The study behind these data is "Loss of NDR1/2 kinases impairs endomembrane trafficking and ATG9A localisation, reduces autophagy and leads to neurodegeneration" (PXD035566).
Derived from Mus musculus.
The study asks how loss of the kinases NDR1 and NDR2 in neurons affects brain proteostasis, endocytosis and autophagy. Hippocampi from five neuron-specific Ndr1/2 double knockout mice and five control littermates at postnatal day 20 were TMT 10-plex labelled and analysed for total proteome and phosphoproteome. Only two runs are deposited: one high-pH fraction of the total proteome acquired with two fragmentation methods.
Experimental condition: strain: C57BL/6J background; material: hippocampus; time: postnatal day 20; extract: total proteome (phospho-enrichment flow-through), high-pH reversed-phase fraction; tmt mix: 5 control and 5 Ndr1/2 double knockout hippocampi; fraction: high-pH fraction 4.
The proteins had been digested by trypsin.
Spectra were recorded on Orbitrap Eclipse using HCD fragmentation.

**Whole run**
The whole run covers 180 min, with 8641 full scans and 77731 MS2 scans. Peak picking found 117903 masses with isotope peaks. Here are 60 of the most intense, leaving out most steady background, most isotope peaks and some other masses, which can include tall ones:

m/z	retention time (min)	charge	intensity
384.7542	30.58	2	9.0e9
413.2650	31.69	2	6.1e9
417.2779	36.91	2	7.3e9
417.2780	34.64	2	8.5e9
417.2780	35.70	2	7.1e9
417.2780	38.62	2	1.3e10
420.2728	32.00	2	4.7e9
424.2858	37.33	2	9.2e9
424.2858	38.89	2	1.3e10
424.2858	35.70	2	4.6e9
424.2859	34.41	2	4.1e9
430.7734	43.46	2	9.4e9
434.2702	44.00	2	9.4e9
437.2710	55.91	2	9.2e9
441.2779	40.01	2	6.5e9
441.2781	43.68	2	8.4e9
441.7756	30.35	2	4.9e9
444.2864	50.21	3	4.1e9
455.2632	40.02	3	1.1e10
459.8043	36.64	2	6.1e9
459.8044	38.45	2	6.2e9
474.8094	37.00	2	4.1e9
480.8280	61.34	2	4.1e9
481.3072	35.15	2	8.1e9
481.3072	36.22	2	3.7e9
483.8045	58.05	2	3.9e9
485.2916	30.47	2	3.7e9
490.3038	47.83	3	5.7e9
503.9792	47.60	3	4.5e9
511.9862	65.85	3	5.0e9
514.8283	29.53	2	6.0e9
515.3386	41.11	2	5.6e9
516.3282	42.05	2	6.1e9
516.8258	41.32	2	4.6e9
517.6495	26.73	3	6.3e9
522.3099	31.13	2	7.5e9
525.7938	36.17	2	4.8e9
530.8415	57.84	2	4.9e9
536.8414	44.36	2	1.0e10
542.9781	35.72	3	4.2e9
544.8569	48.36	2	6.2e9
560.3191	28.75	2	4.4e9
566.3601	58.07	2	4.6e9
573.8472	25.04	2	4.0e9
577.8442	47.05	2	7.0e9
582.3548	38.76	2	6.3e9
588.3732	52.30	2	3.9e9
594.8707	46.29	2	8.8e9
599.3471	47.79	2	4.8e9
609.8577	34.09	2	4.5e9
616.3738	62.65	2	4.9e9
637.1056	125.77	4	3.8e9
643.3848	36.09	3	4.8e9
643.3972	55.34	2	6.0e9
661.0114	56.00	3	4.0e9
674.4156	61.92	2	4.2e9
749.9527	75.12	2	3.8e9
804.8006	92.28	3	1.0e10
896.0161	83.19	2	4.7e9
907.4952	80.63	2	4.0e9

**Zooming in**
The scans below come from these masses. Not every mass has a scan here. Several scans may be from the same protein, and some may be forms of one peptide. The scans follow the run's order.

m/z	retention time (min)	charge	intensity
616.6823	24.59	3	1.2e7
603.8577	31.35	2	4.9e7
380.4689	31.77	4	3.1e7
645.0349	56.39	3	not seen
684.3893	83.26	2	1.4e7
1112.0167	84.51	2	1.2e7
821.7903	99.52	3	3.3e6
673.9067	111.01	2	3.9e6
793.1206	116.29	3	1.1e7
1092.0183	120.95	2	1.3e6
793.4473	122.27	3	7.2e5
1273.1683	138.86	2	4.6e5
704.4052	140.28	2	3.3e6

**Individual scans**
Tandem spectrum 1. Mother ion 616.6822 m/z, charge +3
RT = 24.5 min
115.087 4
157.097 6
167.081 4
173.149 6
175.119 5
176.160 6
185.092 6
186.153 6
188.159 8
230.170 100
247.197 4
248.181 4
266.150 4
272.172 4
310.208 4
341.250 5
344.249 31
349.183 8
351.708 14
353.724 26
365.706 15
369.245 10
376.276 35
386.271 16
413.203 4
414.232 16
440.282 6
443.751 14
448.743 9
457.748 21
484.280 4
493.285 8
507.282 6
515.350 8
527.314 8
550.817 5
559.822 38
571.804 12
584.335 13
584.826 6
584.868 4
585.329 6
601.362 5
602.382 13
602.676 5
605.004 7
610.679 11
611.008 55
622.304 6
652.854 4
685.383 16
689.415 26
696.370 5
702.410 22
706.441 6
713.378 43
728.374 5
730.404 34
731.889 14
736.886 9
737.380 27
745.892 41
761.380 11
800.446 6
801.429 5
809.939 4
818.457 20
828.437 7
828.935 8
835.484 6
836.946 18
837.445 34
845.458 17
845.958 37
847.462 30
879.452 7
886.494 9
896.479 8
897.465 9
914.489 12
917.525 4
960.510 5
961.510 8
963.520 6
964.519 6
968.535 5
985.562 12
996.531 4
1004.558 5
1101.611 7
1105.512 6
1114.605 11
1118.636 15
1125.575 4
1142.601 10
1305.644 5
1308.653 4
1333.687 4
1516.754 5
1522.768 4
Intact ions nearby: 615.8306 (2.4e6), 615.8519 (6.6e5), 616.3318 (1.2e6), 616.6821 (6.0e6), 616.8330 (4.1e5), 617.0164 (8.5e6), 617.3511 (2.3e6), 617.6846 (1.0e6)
Fragment ions: 376.276: y_1 +K[+229.1629], 310.208: y_3^2 +SR, 706.441: y_4 +S, 353.724: y_4^2, 835.484: y_5 +E, 1118.636: y_8 +PSV, 559.822: y_8^2, 652.854: y_10^2 +GE, 696.370: y_11^2 +S, 731.889: y_12^2 +A, 386.271: b_1 +[+229.1629]-R, 601.362: b_4 +ASG, 730.404: b_5 +E, 365.706: b_5^2, 414.232: b_6^2 +P, 914.489: b_7 +S, 457.748: b_7^2, 507.282: b_8^2 +V, 1142.601: b_9 +E, 571.804: b_9^2, 736.886: b_12^2 +SSR, 515.350: y_2-NH3, 602.382: y_3-NH3, 689.415: y_4-NH3, 818.457: y_5-NH3, 917.525: y_6-NH3, 1004.558: y_7-NH3, 1101.611: y_8-NH3, 550.817: y_8-H2O^2, 440.282: b_2-NH3, 527.314: b_3-NH3, 584.335: b_4-NH3, 713.378: b_5-NH3, 896.479: b_7-H2O, 897.465: b_7-NH3, 448.743: b_7-H2O^2, 996.531: b_8-NH3, 1125.575: b_9-NH3, 728.374: b_12-NH3^2, 702.410: a_5, 886.494: a_7, 1114.605: a_9, 610.679: prec-H2O^3, 611.008: prec-NH3^3, 157.097: internal-PS-CO, 167.081: internal-PS-H2O, 185.092: internal-PS, 413.203: internal-EPSV, 230.170: intact tag
ID: [+229.1629]-RASGEPSVESSRK[+229.1629] (confidence 99%)
From: Dihydropyrimidinase-related protein 2 (Dpysl2, A0AAQ4VMY7)

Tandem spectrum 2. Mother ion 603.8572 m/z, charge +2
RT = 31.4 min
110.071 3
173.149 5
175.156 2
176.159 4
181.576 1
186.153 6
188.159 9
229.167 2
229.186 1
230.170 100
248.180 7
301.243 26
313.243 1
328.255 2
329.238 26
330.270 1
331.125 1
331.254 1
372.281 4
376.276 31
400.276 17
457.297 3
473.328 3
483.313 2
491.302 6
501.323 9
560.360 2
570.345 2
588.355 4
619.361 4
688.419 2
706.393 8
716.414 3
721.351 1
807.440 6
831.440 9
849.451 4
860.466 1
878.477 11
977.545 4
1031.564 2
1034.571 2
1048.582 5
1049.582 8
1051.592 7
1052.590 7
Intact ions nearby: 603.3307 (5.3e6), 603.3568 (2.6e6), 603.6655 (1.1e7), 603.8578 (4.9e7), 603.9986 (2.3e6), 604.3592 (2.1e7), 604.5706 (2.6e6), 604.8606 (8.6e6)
Fragment ions: 376.276: y_1 +K[+229.1629], 491.302: y_2 +D, 619.361: y_3 +Q, 706.393: y_4 +S, 807.440: y_5 +T, 878.477: y_6 +A, 329.238: b_1 +[+229.1629]-V, 400.276: b_2 +A, 501.323: b_3 +T, 588.355: b_4 +S, 716.414: b_5 +Q, 831.440: b_6 +D, 860.466: y_6-H2O, 483.313: b_3-H2O, 570.345: b_4-H2O, 301.243: a_1, 372.281: a_2, 473.328: a_3, 560.360: a_4, 688.419: a_5, 331.125: internal-SQD, 230.170: intact tag
ID: [+229.1629]-VATSQDK[+229.1629] (confidence 99%)
From: Sodium/potassium-transporting ATPase subunit alpha (Atp1a3, A0A0G2JGX4)

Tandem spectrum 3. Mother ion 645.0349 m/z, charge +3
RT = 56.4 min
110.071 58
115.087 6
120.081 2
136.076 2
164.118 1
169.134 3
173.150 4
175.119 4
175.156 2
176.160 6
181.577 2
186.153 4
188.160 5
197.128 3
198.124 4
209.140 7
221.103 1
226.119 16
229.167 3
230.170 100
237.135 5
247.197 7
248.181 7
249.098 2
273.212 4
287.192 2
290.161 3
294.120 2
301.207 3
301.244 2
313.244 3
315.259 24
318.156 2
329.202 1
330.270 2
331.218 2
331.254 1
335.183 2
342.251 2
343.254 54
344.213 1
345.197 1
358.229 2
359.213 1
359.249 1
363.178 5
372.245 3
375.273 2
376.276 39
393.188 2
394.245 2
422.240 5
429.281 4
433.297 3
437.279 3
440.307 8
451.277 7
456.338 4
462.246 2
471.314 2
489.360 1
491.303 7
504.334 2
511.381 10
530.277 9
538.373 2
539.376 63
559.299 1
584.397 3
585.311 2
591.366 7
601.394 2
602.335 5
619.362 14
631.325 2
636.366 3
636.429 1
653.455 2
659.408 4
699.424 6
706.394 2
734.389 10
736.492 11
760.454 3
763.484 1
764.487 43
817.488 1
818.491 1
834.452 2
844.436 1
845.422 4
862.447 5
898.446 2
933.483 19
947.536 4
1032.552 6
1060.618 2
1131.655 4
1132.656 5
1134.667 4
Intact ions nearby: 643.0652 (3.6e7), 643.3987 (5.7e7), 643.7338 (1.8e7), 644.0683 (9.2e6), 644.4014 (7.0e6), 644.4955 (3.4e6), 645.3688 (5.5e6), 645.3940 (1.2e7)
Fragment ions: 376.276: y_1 +K[+229.1629], 491.303: y_2 +D, 619.362: y_3 +Q, 734.389: y_4 +D, 862.447: y_5 +Q, 933.483: y_6 +A, 1032.552: y_7 +V, 585.311: y_8^2 +H, 343.254: b_1 +[+229.1629]-I, 440.307: b_2 +P, 539.376: b_3 +V, 636.429: b_4 +P, 764.487: b_5 +Q, 451.277: b_6^2 +H, 359.249: y_1-NH3, 602.335: y_3-NH3, 844.436: y_5-H2O, 845.422: y_5-NH3, 315.259: a_1, 511.381: a_3, 736.492: a_5, 169.134: internal-PV-CO, 197.128: internal-PV, 198.124: internal-PQ-CO, 209.140: internal-HV-CO, 226.119: internal-PQ, 237.135: internal-HV, 363.178: internal-PQH, 422.240: internal-PVPQ, 462.246: internal-VPQH, 559.299: internal-PVPQH, 110.071: immonium H, 230.170: intact tag
ID: [+229.1629]-IPVPQHVAQDQDK[+229.1629] (confidence 99%)
From: Probable leucine--tRNA ligase, mitochondrial (Lars2, Q8VDC0)
Likely interfering peptide: [+229.1629]-LLQDSQK[+229.1629]/2 at m/z 645.39, with 456.338: b_2, 504.334: y_2, 584.397: b_3, 591.366: y_3, 699.424: b_4, 706.394: y_4, 834.452: y_5, 947.536: y_6

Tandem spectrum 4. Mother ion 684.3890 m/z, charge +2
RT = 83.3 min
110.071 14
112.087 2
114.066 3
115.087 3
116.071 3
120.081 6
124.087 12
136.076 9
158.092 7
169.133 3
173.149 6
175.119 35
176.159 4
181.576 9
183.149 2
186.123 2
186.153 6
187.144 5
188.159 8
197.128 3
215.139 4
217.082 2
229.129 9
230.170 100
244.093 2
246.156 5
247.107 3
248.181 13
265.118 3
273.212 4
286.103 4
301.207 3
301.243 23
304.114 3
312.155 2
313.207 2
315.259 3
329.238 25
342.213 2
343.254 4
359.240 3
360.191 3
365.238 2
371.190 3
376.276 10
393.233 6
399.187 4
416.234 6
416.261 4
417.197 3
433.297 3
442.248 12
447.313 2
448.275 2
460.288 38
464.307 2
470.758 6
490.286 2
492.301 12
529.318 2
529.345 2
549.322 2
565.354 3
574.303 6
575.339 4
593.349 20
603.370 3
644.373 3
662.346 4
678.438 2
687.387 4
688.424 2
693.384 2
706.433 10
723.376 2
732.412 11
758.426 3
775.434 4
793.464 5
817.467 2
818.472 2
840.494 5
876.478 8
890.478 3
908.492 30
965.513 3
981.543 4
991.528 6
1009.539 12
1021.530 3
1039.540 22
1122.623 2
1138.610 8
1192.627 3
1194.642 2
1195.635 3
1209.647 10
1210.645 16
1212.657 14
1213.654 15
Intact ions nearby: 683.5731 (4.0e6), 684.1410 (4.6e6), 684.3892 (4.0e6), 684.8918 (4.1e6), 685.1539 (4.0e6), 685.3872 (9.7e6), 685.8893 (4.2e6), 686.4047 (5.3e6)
Fragment ions: 175.119: y_1 +R, 246.156: y_2 +A, 359.240: y_3 +I, 460.288: y_4 +T, 662.346: y_6 +SD, 775.434: y_7 +L, 876.478: y_8 +T, 1039.540: y_9 +Y, 329.238: b_1 +[+229.1629]-V, 492.301: b_2 +Y, 593.349: b_3 +T, 706.433: b_4 +L, 793.464: b_5 +S, 908.492: b_6 +D, 1009.539: b_7 +T, 1122.623: b_8 +I, 158.092: y_1-NH3, 229.129: y_2-NH3, 342.213: y_3-NH3, 1021.530: y_9-H2O, 575.339: b_3-H2O, 688.424: b_4-H2O, 890.478: b_6-H2O, 991.528: b_7-H2O, 301.243: a_1, 464.307: a_2, 565.354: a_3, 678.438: a_4, 981.543: a_7, 187.144: internal-TL-CO, 197.128: internal-TL-H2O, 215.139: internal-TL, 217.082: internal-DT, 247.107: internal-YT-H2O, 265.118: internal-YT, 286.103: internal-SDT-H2O, 304.114: internal-SDT, 417.197: internal-TLSD, 112.087: immonium R-NH3, 136.076: immonium Y, 230.170: intact tag
ID: [+229.1629]-VYTLSDTIAR (confidence 99%)
From: Probable leucine--tRNA ligase, mitochondrial (Lars2, Q8VDC0)

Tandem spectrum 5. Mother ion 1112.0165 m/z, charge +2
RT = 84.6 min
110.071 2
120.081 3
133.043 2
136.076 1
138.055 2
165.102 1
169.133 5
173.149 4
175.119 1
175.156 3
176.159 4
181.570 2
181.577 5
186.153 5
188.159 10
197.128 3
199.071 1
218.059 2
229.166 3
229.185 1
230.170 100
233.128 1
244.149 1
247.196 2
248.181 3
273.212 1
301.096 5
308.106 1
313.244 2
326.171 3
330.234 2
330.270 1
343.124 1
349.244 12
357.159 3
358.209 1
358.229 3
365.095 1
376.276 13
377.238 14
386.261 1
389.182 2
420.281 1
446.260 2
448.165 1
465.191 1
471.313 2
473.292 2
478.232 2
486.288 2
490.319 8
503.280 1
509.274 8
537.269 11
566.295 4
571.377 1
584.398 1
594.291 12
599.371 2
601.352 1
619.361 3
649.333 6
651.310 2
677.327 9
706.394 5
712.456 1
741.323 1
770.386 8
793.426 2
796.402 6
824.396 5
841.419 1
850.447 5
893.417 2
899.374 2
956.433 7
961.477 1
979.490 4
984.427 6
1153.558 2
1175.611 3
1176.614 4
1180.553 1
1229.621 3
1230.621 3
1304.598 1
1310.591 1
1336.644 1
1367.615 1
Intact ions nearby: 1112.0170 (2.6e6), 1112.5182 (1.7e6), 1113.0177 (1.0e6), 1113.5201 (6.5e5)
Fragment ions: 376.276: y_1 +K[+229.1629], 490.319: y_2 +N, 619.361: y_3 +E, 706.394: y_4 +S, 793.426: y_5 +S, 850.447: y_6 +G, 979.490: y_7 +E, 1175.611: y_9 +PV, 377.238: b_1 +[+229.1629]-F, 537.269: b_2 +C[+57.0215], 594.291: b_3 +G, 741.323: b_4 +M[+15.9949], 473.292: y_2-NH3, 601.352: y_3-H2O, 961.477: y_7-H2O, 677.327: b_4-CH4SO, 824.396: b_5-CH4SO, 984.427: b_6-CH4SO, 1180.553: b_8-CH4SO, 349.244: a_1, 509.274: a_2, 566.295: a_3, 326.171: internal-PVE, 357.159: internal-C[+57.0215]PV, 365.095: internal-C[+57.0215]GM[+15.9949], 120.081: immonium F, 133.043: immonium C(cam), 230.170: intact tag
ID: [+229.1629]-FC[+57.0215]GM[+15.9949]FC[+57.0215]PVEGSSENK[+229.1629] (confidence 99%)
From: Dihydropyrimidinase-related protein 2 (Dpysl2, A0AAQ4VMY7)

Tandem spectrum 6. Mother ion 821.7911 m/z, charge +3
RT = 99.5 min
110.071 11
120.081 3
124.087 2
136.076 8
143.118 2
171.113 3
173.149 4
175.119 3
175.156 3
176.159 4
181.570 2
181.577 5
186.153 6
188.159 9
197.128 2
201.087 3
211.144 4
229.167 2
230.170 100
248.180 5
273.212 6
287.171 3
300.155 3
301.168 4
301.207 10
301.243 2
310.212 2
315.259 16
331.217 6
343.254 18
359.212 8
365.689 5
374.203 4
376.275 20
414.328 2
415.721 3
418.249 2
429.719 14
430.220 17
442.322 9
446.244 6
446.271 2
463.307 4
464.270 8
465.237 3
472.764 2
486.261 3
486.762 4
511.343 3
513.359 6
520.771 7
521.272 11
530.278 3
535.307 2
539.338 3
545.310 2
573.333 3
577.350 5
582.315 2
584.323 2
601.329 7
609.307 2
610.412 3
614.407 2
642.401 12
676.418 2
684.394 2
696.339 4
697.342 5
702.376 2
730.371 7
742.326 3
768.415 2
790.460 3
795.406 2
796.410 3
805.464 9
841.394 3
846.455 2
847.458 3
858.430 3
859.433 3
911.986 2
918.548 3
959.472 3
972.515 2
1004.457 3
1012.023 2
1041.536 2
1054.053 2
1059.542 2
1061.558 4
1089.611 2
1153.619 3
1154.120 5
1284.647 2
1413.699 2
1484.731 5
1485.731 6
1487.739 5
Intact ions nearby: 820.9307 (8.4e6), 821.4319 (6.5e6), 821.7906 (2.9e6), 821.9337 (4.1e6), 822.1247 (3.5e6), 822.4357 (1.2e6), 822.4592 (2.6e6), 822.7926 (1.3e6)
Fragment ions: 376.275: y_1 +K[+229.1629], 463.307: y_2 +S, 577.350: y_3 +N, 676.418: y_4 +V, 790.460: y_5 +N, 343.254: b_1 +[+229.1629]-I, 442.322: b_2 +V, 513.359: b_3 +A, 642.401: b_4 +E, 805.464: b_5 +Y, 918.548: b_6 +L, 1089.611: b_8 +NG, 315.259: a_1, 414.328: a_2, 614.407: a_4, 300.155: internal-VAE, 136.076: immonium Y, 230.170: intact tag
ID: [+229.1629]-IVAEYLNGAVREENVNSK[+229.1629] (confidence 99%)
From: Large ribosomal subunit protein mL43 (Mrpl43, Q99N89)

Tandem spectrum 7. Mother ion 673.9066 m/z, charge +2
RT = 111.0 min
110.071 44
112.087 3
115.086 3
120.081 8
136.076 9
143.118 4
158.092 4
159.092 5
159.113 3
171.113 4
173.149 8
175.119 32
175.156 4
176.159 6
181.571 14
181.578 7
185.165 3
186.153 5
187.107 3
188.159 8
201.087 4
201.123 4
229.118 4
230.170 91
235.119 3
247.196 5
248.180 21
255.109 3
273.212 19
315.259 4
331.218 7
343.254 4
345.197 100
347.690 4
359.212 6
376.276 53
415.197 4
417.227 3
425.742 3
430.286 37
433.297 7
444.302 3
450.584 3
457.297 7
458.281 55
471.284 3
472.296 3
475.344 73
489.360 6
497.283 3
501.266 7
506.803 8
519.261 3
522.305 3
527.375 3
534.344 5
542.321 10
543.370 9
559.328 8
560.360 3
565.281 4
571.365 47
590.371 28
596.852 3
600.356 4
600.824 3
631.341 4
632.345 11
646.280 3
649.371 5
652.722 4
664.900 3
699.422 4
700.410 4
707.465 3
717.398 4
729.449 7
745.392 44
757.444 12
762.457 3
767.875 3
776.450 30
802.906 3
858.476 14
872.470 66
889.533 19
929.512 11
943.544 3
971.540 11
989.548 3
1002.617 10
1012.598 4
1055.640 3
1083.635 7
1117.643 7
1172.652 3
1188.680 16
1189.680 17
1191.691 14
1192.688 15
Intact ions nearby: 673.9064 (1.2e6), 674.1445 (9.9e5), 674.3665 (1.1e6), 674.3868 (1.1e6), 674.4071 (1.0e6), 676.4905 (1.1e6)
Fragment ions: 376.276: y_1 +K[+229.1629], 475.344: y_2 +V, 590.371: y_3 +D, 776.450: y_4 +W, 889.533: y_5 +L, 1002.617: y_6 +I, 345.197: b_1 +[+229.1629]-D, 458.281: b_2 +I, 571.365: b_3 +L, 757.444: b_4 +W, 872.470: b_5 +D, 971.540: b_6 +V, 430.286: a_2, 543.370: a_3, 729.449: a_4, 943.544: a_6, 664.900: prec-H2O^2, 415.197: internal-LWD, 159.092: immonium W, 230.170: intact tag
ID: [+229.1629]-DILWDVK[+229.1629] (confidence 99%)
From: Probable leucine--tRNA ligase, mitochondrial (Lars2, Q8VDC0)

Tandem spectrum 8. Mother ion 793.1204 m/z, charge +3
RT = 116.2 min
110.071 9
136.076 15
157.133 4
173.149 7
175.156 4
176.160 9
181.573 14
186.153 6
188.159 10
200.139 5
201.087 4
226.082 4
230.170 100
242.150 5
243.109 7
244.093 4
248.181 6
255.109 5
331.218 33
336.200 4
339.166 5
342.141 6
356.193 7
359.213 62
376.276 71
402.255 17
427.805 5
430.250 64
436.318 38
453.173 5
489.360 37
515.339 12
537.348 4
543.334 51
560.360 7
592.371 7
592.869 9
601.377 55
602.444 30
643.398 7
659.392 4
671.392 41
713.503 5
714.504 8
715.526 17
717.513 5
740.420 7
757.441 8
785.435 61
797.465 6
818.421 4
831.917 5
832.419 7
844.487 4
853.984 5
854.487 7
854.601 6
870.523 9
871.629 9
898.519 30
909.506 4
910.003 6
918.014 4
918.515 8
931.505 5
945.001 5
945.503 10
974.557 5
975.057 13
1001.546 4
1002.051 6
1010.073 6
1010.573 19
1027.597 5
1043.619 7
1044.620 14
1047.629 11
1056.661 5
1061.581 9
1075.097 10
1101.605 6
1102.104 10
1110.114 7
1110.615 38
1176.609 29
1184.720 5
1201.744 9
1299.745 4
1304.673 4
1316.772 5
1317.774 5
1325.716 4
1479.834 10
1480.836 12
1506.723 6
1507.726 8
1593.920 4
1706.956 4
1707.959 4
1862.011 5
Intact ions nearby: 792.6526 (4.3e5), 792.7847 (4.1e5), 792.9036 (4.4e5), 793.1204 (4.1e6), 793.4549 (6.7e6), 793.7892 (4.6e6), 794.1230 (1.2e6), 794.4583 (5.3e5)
Fragment ions: 376.276: y_1 +K[+229.1629], 489.360: y_2 +I, 602.444: y_3 +L, 715.526: y_4 +L, 871.629: y_5 +R, 436.318: y_5^2, 537.348: y_7^2 +SD, 1201.744: y_8 +Q, 601.377: y_8^2, 1316.772: y_9 +D, 1479.834: y_10 +Y, 740.420: y_10^2, 1706.956: y_12 +NI, 853.984: y_12^2, 918.014: y_13^2 +Q, 974.557: y_14^2 +L, 1010.073: y_15^2 +A, 359.213: b_1 +[+229.1629]-E, 430.250: b_2 +A, 543.334: b_3 +L, 671.392: b_4 +Q, 785.435: b_5 +N, 898.519: b_6 +I, 1061.581: b_7 +Y, 1176.609: b_8 +D, 1304.673: b_9 +Q, 1506.723: b_11 +SD, 831.917: b_12^2 +R, 945.001: b_14^2 +LL, 1001.546: b_15^2 +I, 854.601: y_5-NH3, 427.805: y_5-NH3^2, 1056.661: y_7-NH3, 1184.720: y_8-NH3, 592.371: y_8-H2O^2, 592.869: y_8-NH3^2, 1299.745: y_9-NH3, 909.506: y_13-NH3^2, 331.218: a_1, 402.255: a_2, 515.339: a_3, 643.398: a_4, 757.441: a_5, 870.523: a_6, 242.150: internal-LQ, 243.109: internal-QN, 244.093: internal-DQ, 356.193: internal-LQN, 136.076: immonium Y, 230.170: intact tag, 832.419: b_12^2 M+1, 854.487: y_12^2 M+1, 910.003: y_13-NH3^2 M+1, 918.515: y_13^2 M+1, 945.503: b_14^2 M+1, 1002.051: b_15^2 M+1, 1317.774: y_9 M+1, 1480.836: y_10 M+1, 1507.726: b_11 M+1, 1707.959: y_12 M+1
ID: [+229.1629]-EALQNIYDQSDRLLIK[+229.1629] (confidence 99%)
From: Dihydropyrimidinase-related protein 2 (Dpysl2, A0AAQ4VMY7)

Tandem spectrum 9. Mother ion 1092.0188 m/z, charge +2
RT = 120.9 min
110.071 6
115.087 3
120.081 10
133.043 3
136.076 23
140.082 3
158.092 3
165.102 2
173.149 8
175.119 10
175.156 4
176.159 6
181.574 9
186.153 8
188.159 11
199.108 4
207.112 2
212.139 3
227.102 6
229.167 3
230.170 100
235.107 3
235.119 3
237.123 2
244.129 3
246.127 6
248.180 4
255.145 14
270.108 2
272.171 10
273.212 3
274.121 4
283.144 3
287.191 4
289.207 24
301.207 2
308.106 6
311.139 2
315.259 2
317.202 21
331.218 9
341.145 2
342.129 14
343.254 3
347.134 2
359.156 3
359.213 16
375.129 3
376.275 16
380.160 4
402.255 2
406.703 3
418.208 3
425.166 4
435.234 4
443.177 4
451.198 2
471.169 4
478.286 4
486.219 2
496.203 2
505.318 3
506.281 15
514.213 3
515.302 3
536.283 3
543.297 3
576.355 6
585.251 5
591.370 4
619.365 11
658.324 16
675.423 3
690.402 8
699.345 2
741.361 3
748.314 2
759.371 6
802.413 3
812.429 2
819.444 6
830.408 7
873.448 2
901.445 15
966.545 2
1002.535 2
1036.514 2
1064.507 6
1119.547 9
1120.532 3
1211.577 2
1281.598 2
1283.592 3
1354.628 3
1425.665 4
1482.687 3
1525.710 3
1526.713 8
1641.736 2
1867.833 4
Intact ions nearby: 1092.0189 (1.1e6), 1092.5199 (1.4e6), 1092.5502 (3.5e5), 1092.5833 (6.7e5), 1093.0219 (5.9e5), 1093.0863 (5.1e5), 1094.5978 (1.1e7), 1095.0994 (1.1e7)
Fragment ions: 175.119: y_1 +R, 272.171: y_2 +P, 435.234: y_3 +Y, 536.283: y_4 +T, 699.345: y_5 +Y, 812.429: y_6 +I, 1525.710: y_12, 317.202: b_1 +[+229.1629]-S, 543.297: b_3 +PE, 658.324: b_4 +D, 759.371: b_5 +T, 830.408: b_6 +A, 901.445: b_7 +A, 1064.507: b_8 +Y, 1211.577: b_9 +F, 158.092: y_1-NH3, 255.145: y_2-NH3, 418.208: y_3-NH3, 741.361: b_5-H2O, 289.207: a_1, 515.302: a_3, 802.413: a_6, 873.448: a_7, 1036.514: a_8, 244.129: internal-TAA, 342.129: internal-PED, 359.156: internal-DTAA, 443.177: internal-PEDT, 471.169: internal-YFC[+57.0215], 514.213: internal-PEDTA, 585.251: internal-PEDTAA, 120.081: immonium F, 133.043: immonium C(cam), 136.076: immonium Y, 230.170: intact tag
ID: [+229.1629]-SPEDTAAYFC[+57.0215]IYTYPR (confidence 99%)
From: Sphingosine kinase 2 (Sphk2, Q9JIA7)

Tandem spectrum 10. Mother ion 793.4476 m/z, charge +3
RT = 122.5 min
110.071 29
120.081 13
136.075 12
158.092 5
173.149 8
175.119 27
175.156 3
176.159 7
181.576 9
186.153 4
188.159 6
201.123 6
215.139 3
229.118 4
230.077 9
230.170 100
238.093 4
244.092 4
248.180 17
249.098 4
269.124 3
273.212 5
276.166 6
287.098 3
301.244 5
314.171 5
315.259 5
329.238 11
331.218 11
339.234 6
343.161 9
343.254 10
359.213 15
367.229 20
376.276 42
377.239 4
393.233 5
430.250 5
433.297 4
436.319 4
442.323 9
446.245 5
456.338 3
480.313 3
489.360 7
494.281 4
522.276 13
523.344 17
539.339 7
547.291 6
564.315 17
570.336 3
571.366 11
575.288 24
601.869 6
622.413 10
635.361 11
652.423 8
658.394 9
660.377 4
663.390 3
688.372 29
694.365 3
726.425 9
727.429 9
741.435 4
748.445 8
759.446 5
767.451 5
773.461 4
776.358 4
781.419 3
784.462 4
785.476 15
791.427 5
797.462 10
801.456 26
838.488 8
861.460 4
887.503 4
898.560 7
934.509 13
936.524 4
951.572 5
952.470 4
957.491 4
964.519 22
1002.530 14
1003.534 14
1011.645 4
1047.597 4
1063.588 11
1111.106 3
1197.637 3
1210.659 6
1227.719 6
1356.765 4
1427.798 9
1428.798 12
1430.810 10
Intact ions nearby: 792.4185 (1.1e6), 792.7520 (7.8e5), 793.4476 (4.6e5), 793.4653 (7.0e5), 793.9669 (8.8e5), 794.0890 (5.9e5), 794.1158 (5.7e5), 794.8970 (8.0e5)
Compared with scan 8, this peptide measures about 0.98 Da heavier. Recurring here: scan 8's b_1, b_2, y_1, y_2 and y_5^2. Moved by the same mass, divided by the ion's charge: scan 8's y_8^2 to 601.869.
Fragment ions: 376.276: y_1 +K[+229.1629], 489.360: y_2 +I, 436.319: y_5^2 +RLL, 601.869: y_8^2 +Q[+0.9840]SD, 797.462: y_11^2 +IYD, 359.213: b_1 +[+229.1629]-E, 430.250: b_2 +A, 331.218: a_1, 136.075: immonium Y, 230.170: intact tag
ID: [+229.1629]-EALQNIYDQ[+0.9840]SDRLLIK[+229.1629] (confidence 55%)
From: Dihydropyrimidinase-related protein 2 (Dpysl2, A0AAQ4VMY7), if the peptide is right

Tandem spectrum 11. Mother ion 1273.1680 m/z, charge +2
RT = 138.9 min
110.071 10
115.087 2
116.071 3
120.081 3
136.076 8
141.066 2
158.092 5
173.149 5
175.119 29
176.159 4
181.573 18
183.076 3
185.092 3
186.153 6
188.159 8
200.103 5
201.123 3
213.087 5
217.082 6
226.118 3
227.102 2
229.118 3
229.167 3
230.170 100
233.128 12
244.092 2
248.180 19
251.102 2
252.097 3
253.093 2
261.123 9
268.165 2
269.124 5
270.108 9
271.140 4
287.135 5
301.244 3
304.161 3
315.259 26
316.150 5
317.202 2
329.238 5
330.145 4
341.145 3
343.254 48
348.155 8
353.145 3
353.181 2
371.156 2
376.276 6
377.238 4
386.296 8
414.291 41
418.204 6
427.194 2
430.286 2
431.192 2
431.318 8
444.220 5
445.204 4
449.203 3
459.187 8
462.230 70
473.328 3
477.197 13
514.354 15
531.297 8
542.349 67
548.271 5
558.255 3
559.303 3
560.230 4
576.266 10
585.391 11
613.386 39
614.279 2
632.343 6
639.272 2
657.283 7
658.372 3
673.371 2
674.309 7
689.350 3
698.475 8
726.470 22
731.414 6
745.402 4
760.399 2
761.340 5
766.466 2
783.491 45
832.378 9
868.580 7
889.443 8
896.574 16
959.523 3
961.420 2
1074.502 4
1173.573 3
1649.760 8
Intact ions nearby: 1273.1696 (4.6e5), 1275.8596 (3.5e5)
Fragment ions: 175.119: y_1 +R, 304.161: y_2 +E, 462.230: y_4 +GT, 674.309: y_6 +PD, 761.340: y_7 +S, 832.378: y_8 +A, 961.420: y_9 +E, 1074.502: y_10 +I, 1173.573: y_11 +V, 1649.760: y_15, 343.254: b_1 +[+229.1629]-L, 414.291: b_2 +A, 542.349: b_3 +Q, 613.386: b_4 +A, 726.470: b_5 +L, 783.491: b_6 +G, 896.574: b_7 +L, 158.092: y_1-NH3, 287.135: y_2-NH3, 444.220: y_4-H2O, 445.204: y_4-NH3, 560.230: y_5-NH3, 657.283: y_6-NH3, 766.466: b_6-NH3, 315.259: a_1, 386.296: a_2, 514.354: a_3, 585.391: a_4, 698.475: a_5, 868.580: a_7, 185.092: internal-SP, 200.103: internal-AQ, 201.123: internal-EV-CO, 213.087: internal-PD, 217.082: internal-SE, 229.118: internal-EV, 233.128: internal-PY-CO, 251.102: internal-YS, 261.123: internal-PY, 268.165: internal-GLP, 270.108: internal-PDG, 271.140: internal-AQA, 316.150: internal-SEV, 330.145: internal-PYS-H2O, 348.155: internal-PYS, 371.156: internal-ASPD, 477.197: internal-PYSE, 576.266: internal-PYSEV, 689.350: internal-PYSEVI, 136.076: immonium Y, 230.170: intact tag
ID: [+229.1629]-LAQALGLPYSEVIEASPDGTER (confidence 99%)
From: Probable leucine--tRNA ligase, mitochondrial (Lars2, Q8VDC0)

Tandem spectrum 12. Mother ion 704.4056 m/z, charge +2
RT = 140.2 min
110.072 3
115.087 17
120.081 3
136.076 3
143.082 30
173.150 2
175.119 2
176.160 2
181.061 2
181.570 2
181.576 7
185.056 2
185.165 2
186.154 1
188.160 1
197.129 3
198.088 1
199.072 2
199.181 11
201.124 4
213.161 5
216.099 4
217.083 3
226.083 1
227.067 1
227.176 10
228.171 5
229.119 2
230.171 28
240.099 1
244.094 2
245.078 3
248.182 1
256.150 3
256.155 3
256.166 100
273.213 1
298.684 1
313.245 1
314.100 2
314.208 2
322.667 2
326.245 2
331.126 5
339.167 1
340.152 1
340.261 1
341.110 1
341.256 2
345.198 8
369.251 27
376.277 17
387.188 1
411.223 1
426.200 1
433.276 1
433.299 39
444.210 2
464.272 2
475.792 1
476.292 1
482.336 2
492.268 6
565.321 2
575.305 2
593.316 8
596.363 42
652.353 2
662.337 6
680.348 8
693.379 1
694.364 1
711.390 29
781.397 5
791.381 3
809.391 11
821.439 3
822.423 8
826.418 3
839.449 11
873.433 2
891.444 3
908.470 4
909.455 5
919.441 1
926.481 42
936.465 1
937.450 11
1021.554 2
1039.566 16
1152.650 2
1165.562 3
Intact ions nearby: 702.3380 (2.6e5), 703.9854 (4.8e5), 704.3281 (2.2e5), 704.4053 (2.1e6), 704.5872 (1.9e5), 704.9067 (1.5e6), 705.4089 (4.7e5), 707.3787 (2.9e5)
Fragment ions: 376.277: y_1 +K[+229.1629], 652.353: y_3 +M[+15.9949]E, 781.397: y_4 +E, 909.455: y_5 +Q, 891.444: y_5-H2O, 482.336: b_2-NH3, 230.171: intact tag
ID: [+229.1629]-LRQEM[+15.9949]EK[+229.1629] (confidence 30%); or [+42.0106]-SSLGASFVQIK[+229.1629] (confidence 10%)
More than one peptide fits the precursor and some of the fragments.

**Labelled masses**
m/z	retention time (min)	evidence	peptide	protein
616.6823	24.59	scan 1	[+229.1629]-RASGEPSVESSRK[+229.1629]	Dpysl2
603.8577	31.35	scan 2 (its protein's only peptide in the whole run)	[+229.1629]-VATSQDK[+229.1629]	Atp1a3 (rests on one peptide)
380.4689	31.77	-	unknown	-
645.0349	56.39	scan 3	[+229.1629]-IPVPQHVAQDQDK[+229.1629]	Lars2
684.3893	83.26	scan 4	[+229.1629]-VYTLSDTIAR	Lars2
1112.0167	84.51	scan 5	[+229.1629]-FC[+57.0215]GM[+15.9949]FC[+57.0215]PVEGSSENK[+229.1629]	Dpysl2
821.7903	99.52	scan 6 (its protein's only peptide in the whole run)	[+229.1629]-IVAEYLNGAVREENVNSK[+229.1629]	Mrpl43 (rests on one peptide)
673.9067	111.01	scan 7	[+229.1629]-DILWDVK[+229.1629]	Lars2
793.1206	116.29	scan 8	[+229.1629]-EALQNIYDQSDRLLIK[+229.1629]	Dpysl2
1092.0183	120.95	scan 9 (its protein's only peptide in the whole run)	[+229.1629]-SPEDTAAYFC[+57.0215]IYTYPR	Sphk2 (rests on one peptide)
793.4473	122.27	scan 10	[+229.1629]-EALQNIYDQ[+0.9840]SDRLLIK[+229.1629] (uncertain)	Dpysl2, if the peptide is right
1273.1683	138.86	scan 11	[+229.1629]-LAQALGLPYSEVIEASPDGTER	Lars2
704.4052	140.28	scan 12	[+229.1629]-LRQEM[+15.9949]EK[+229.1629] (only a guess)	-

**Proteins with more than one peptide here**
- Scans 1, 5 and 8: 3 peptides of Dihydropyrimidinase-related protein 2 (Dpysl2, A0AAQ4VMY7). These scans cover residues 34-48, 84-96 and 106-121 of its 673 residues. Scan 10 may belong here too.
- Scans 3, 4, 7 and 11: 4 peptides of Probable leucine--tRNA ligase, mitochondrial (Lars2, Q8VDC0). These scans cover residues 103-112, 385-406, 674-680 and 852-864 of its 902 residues.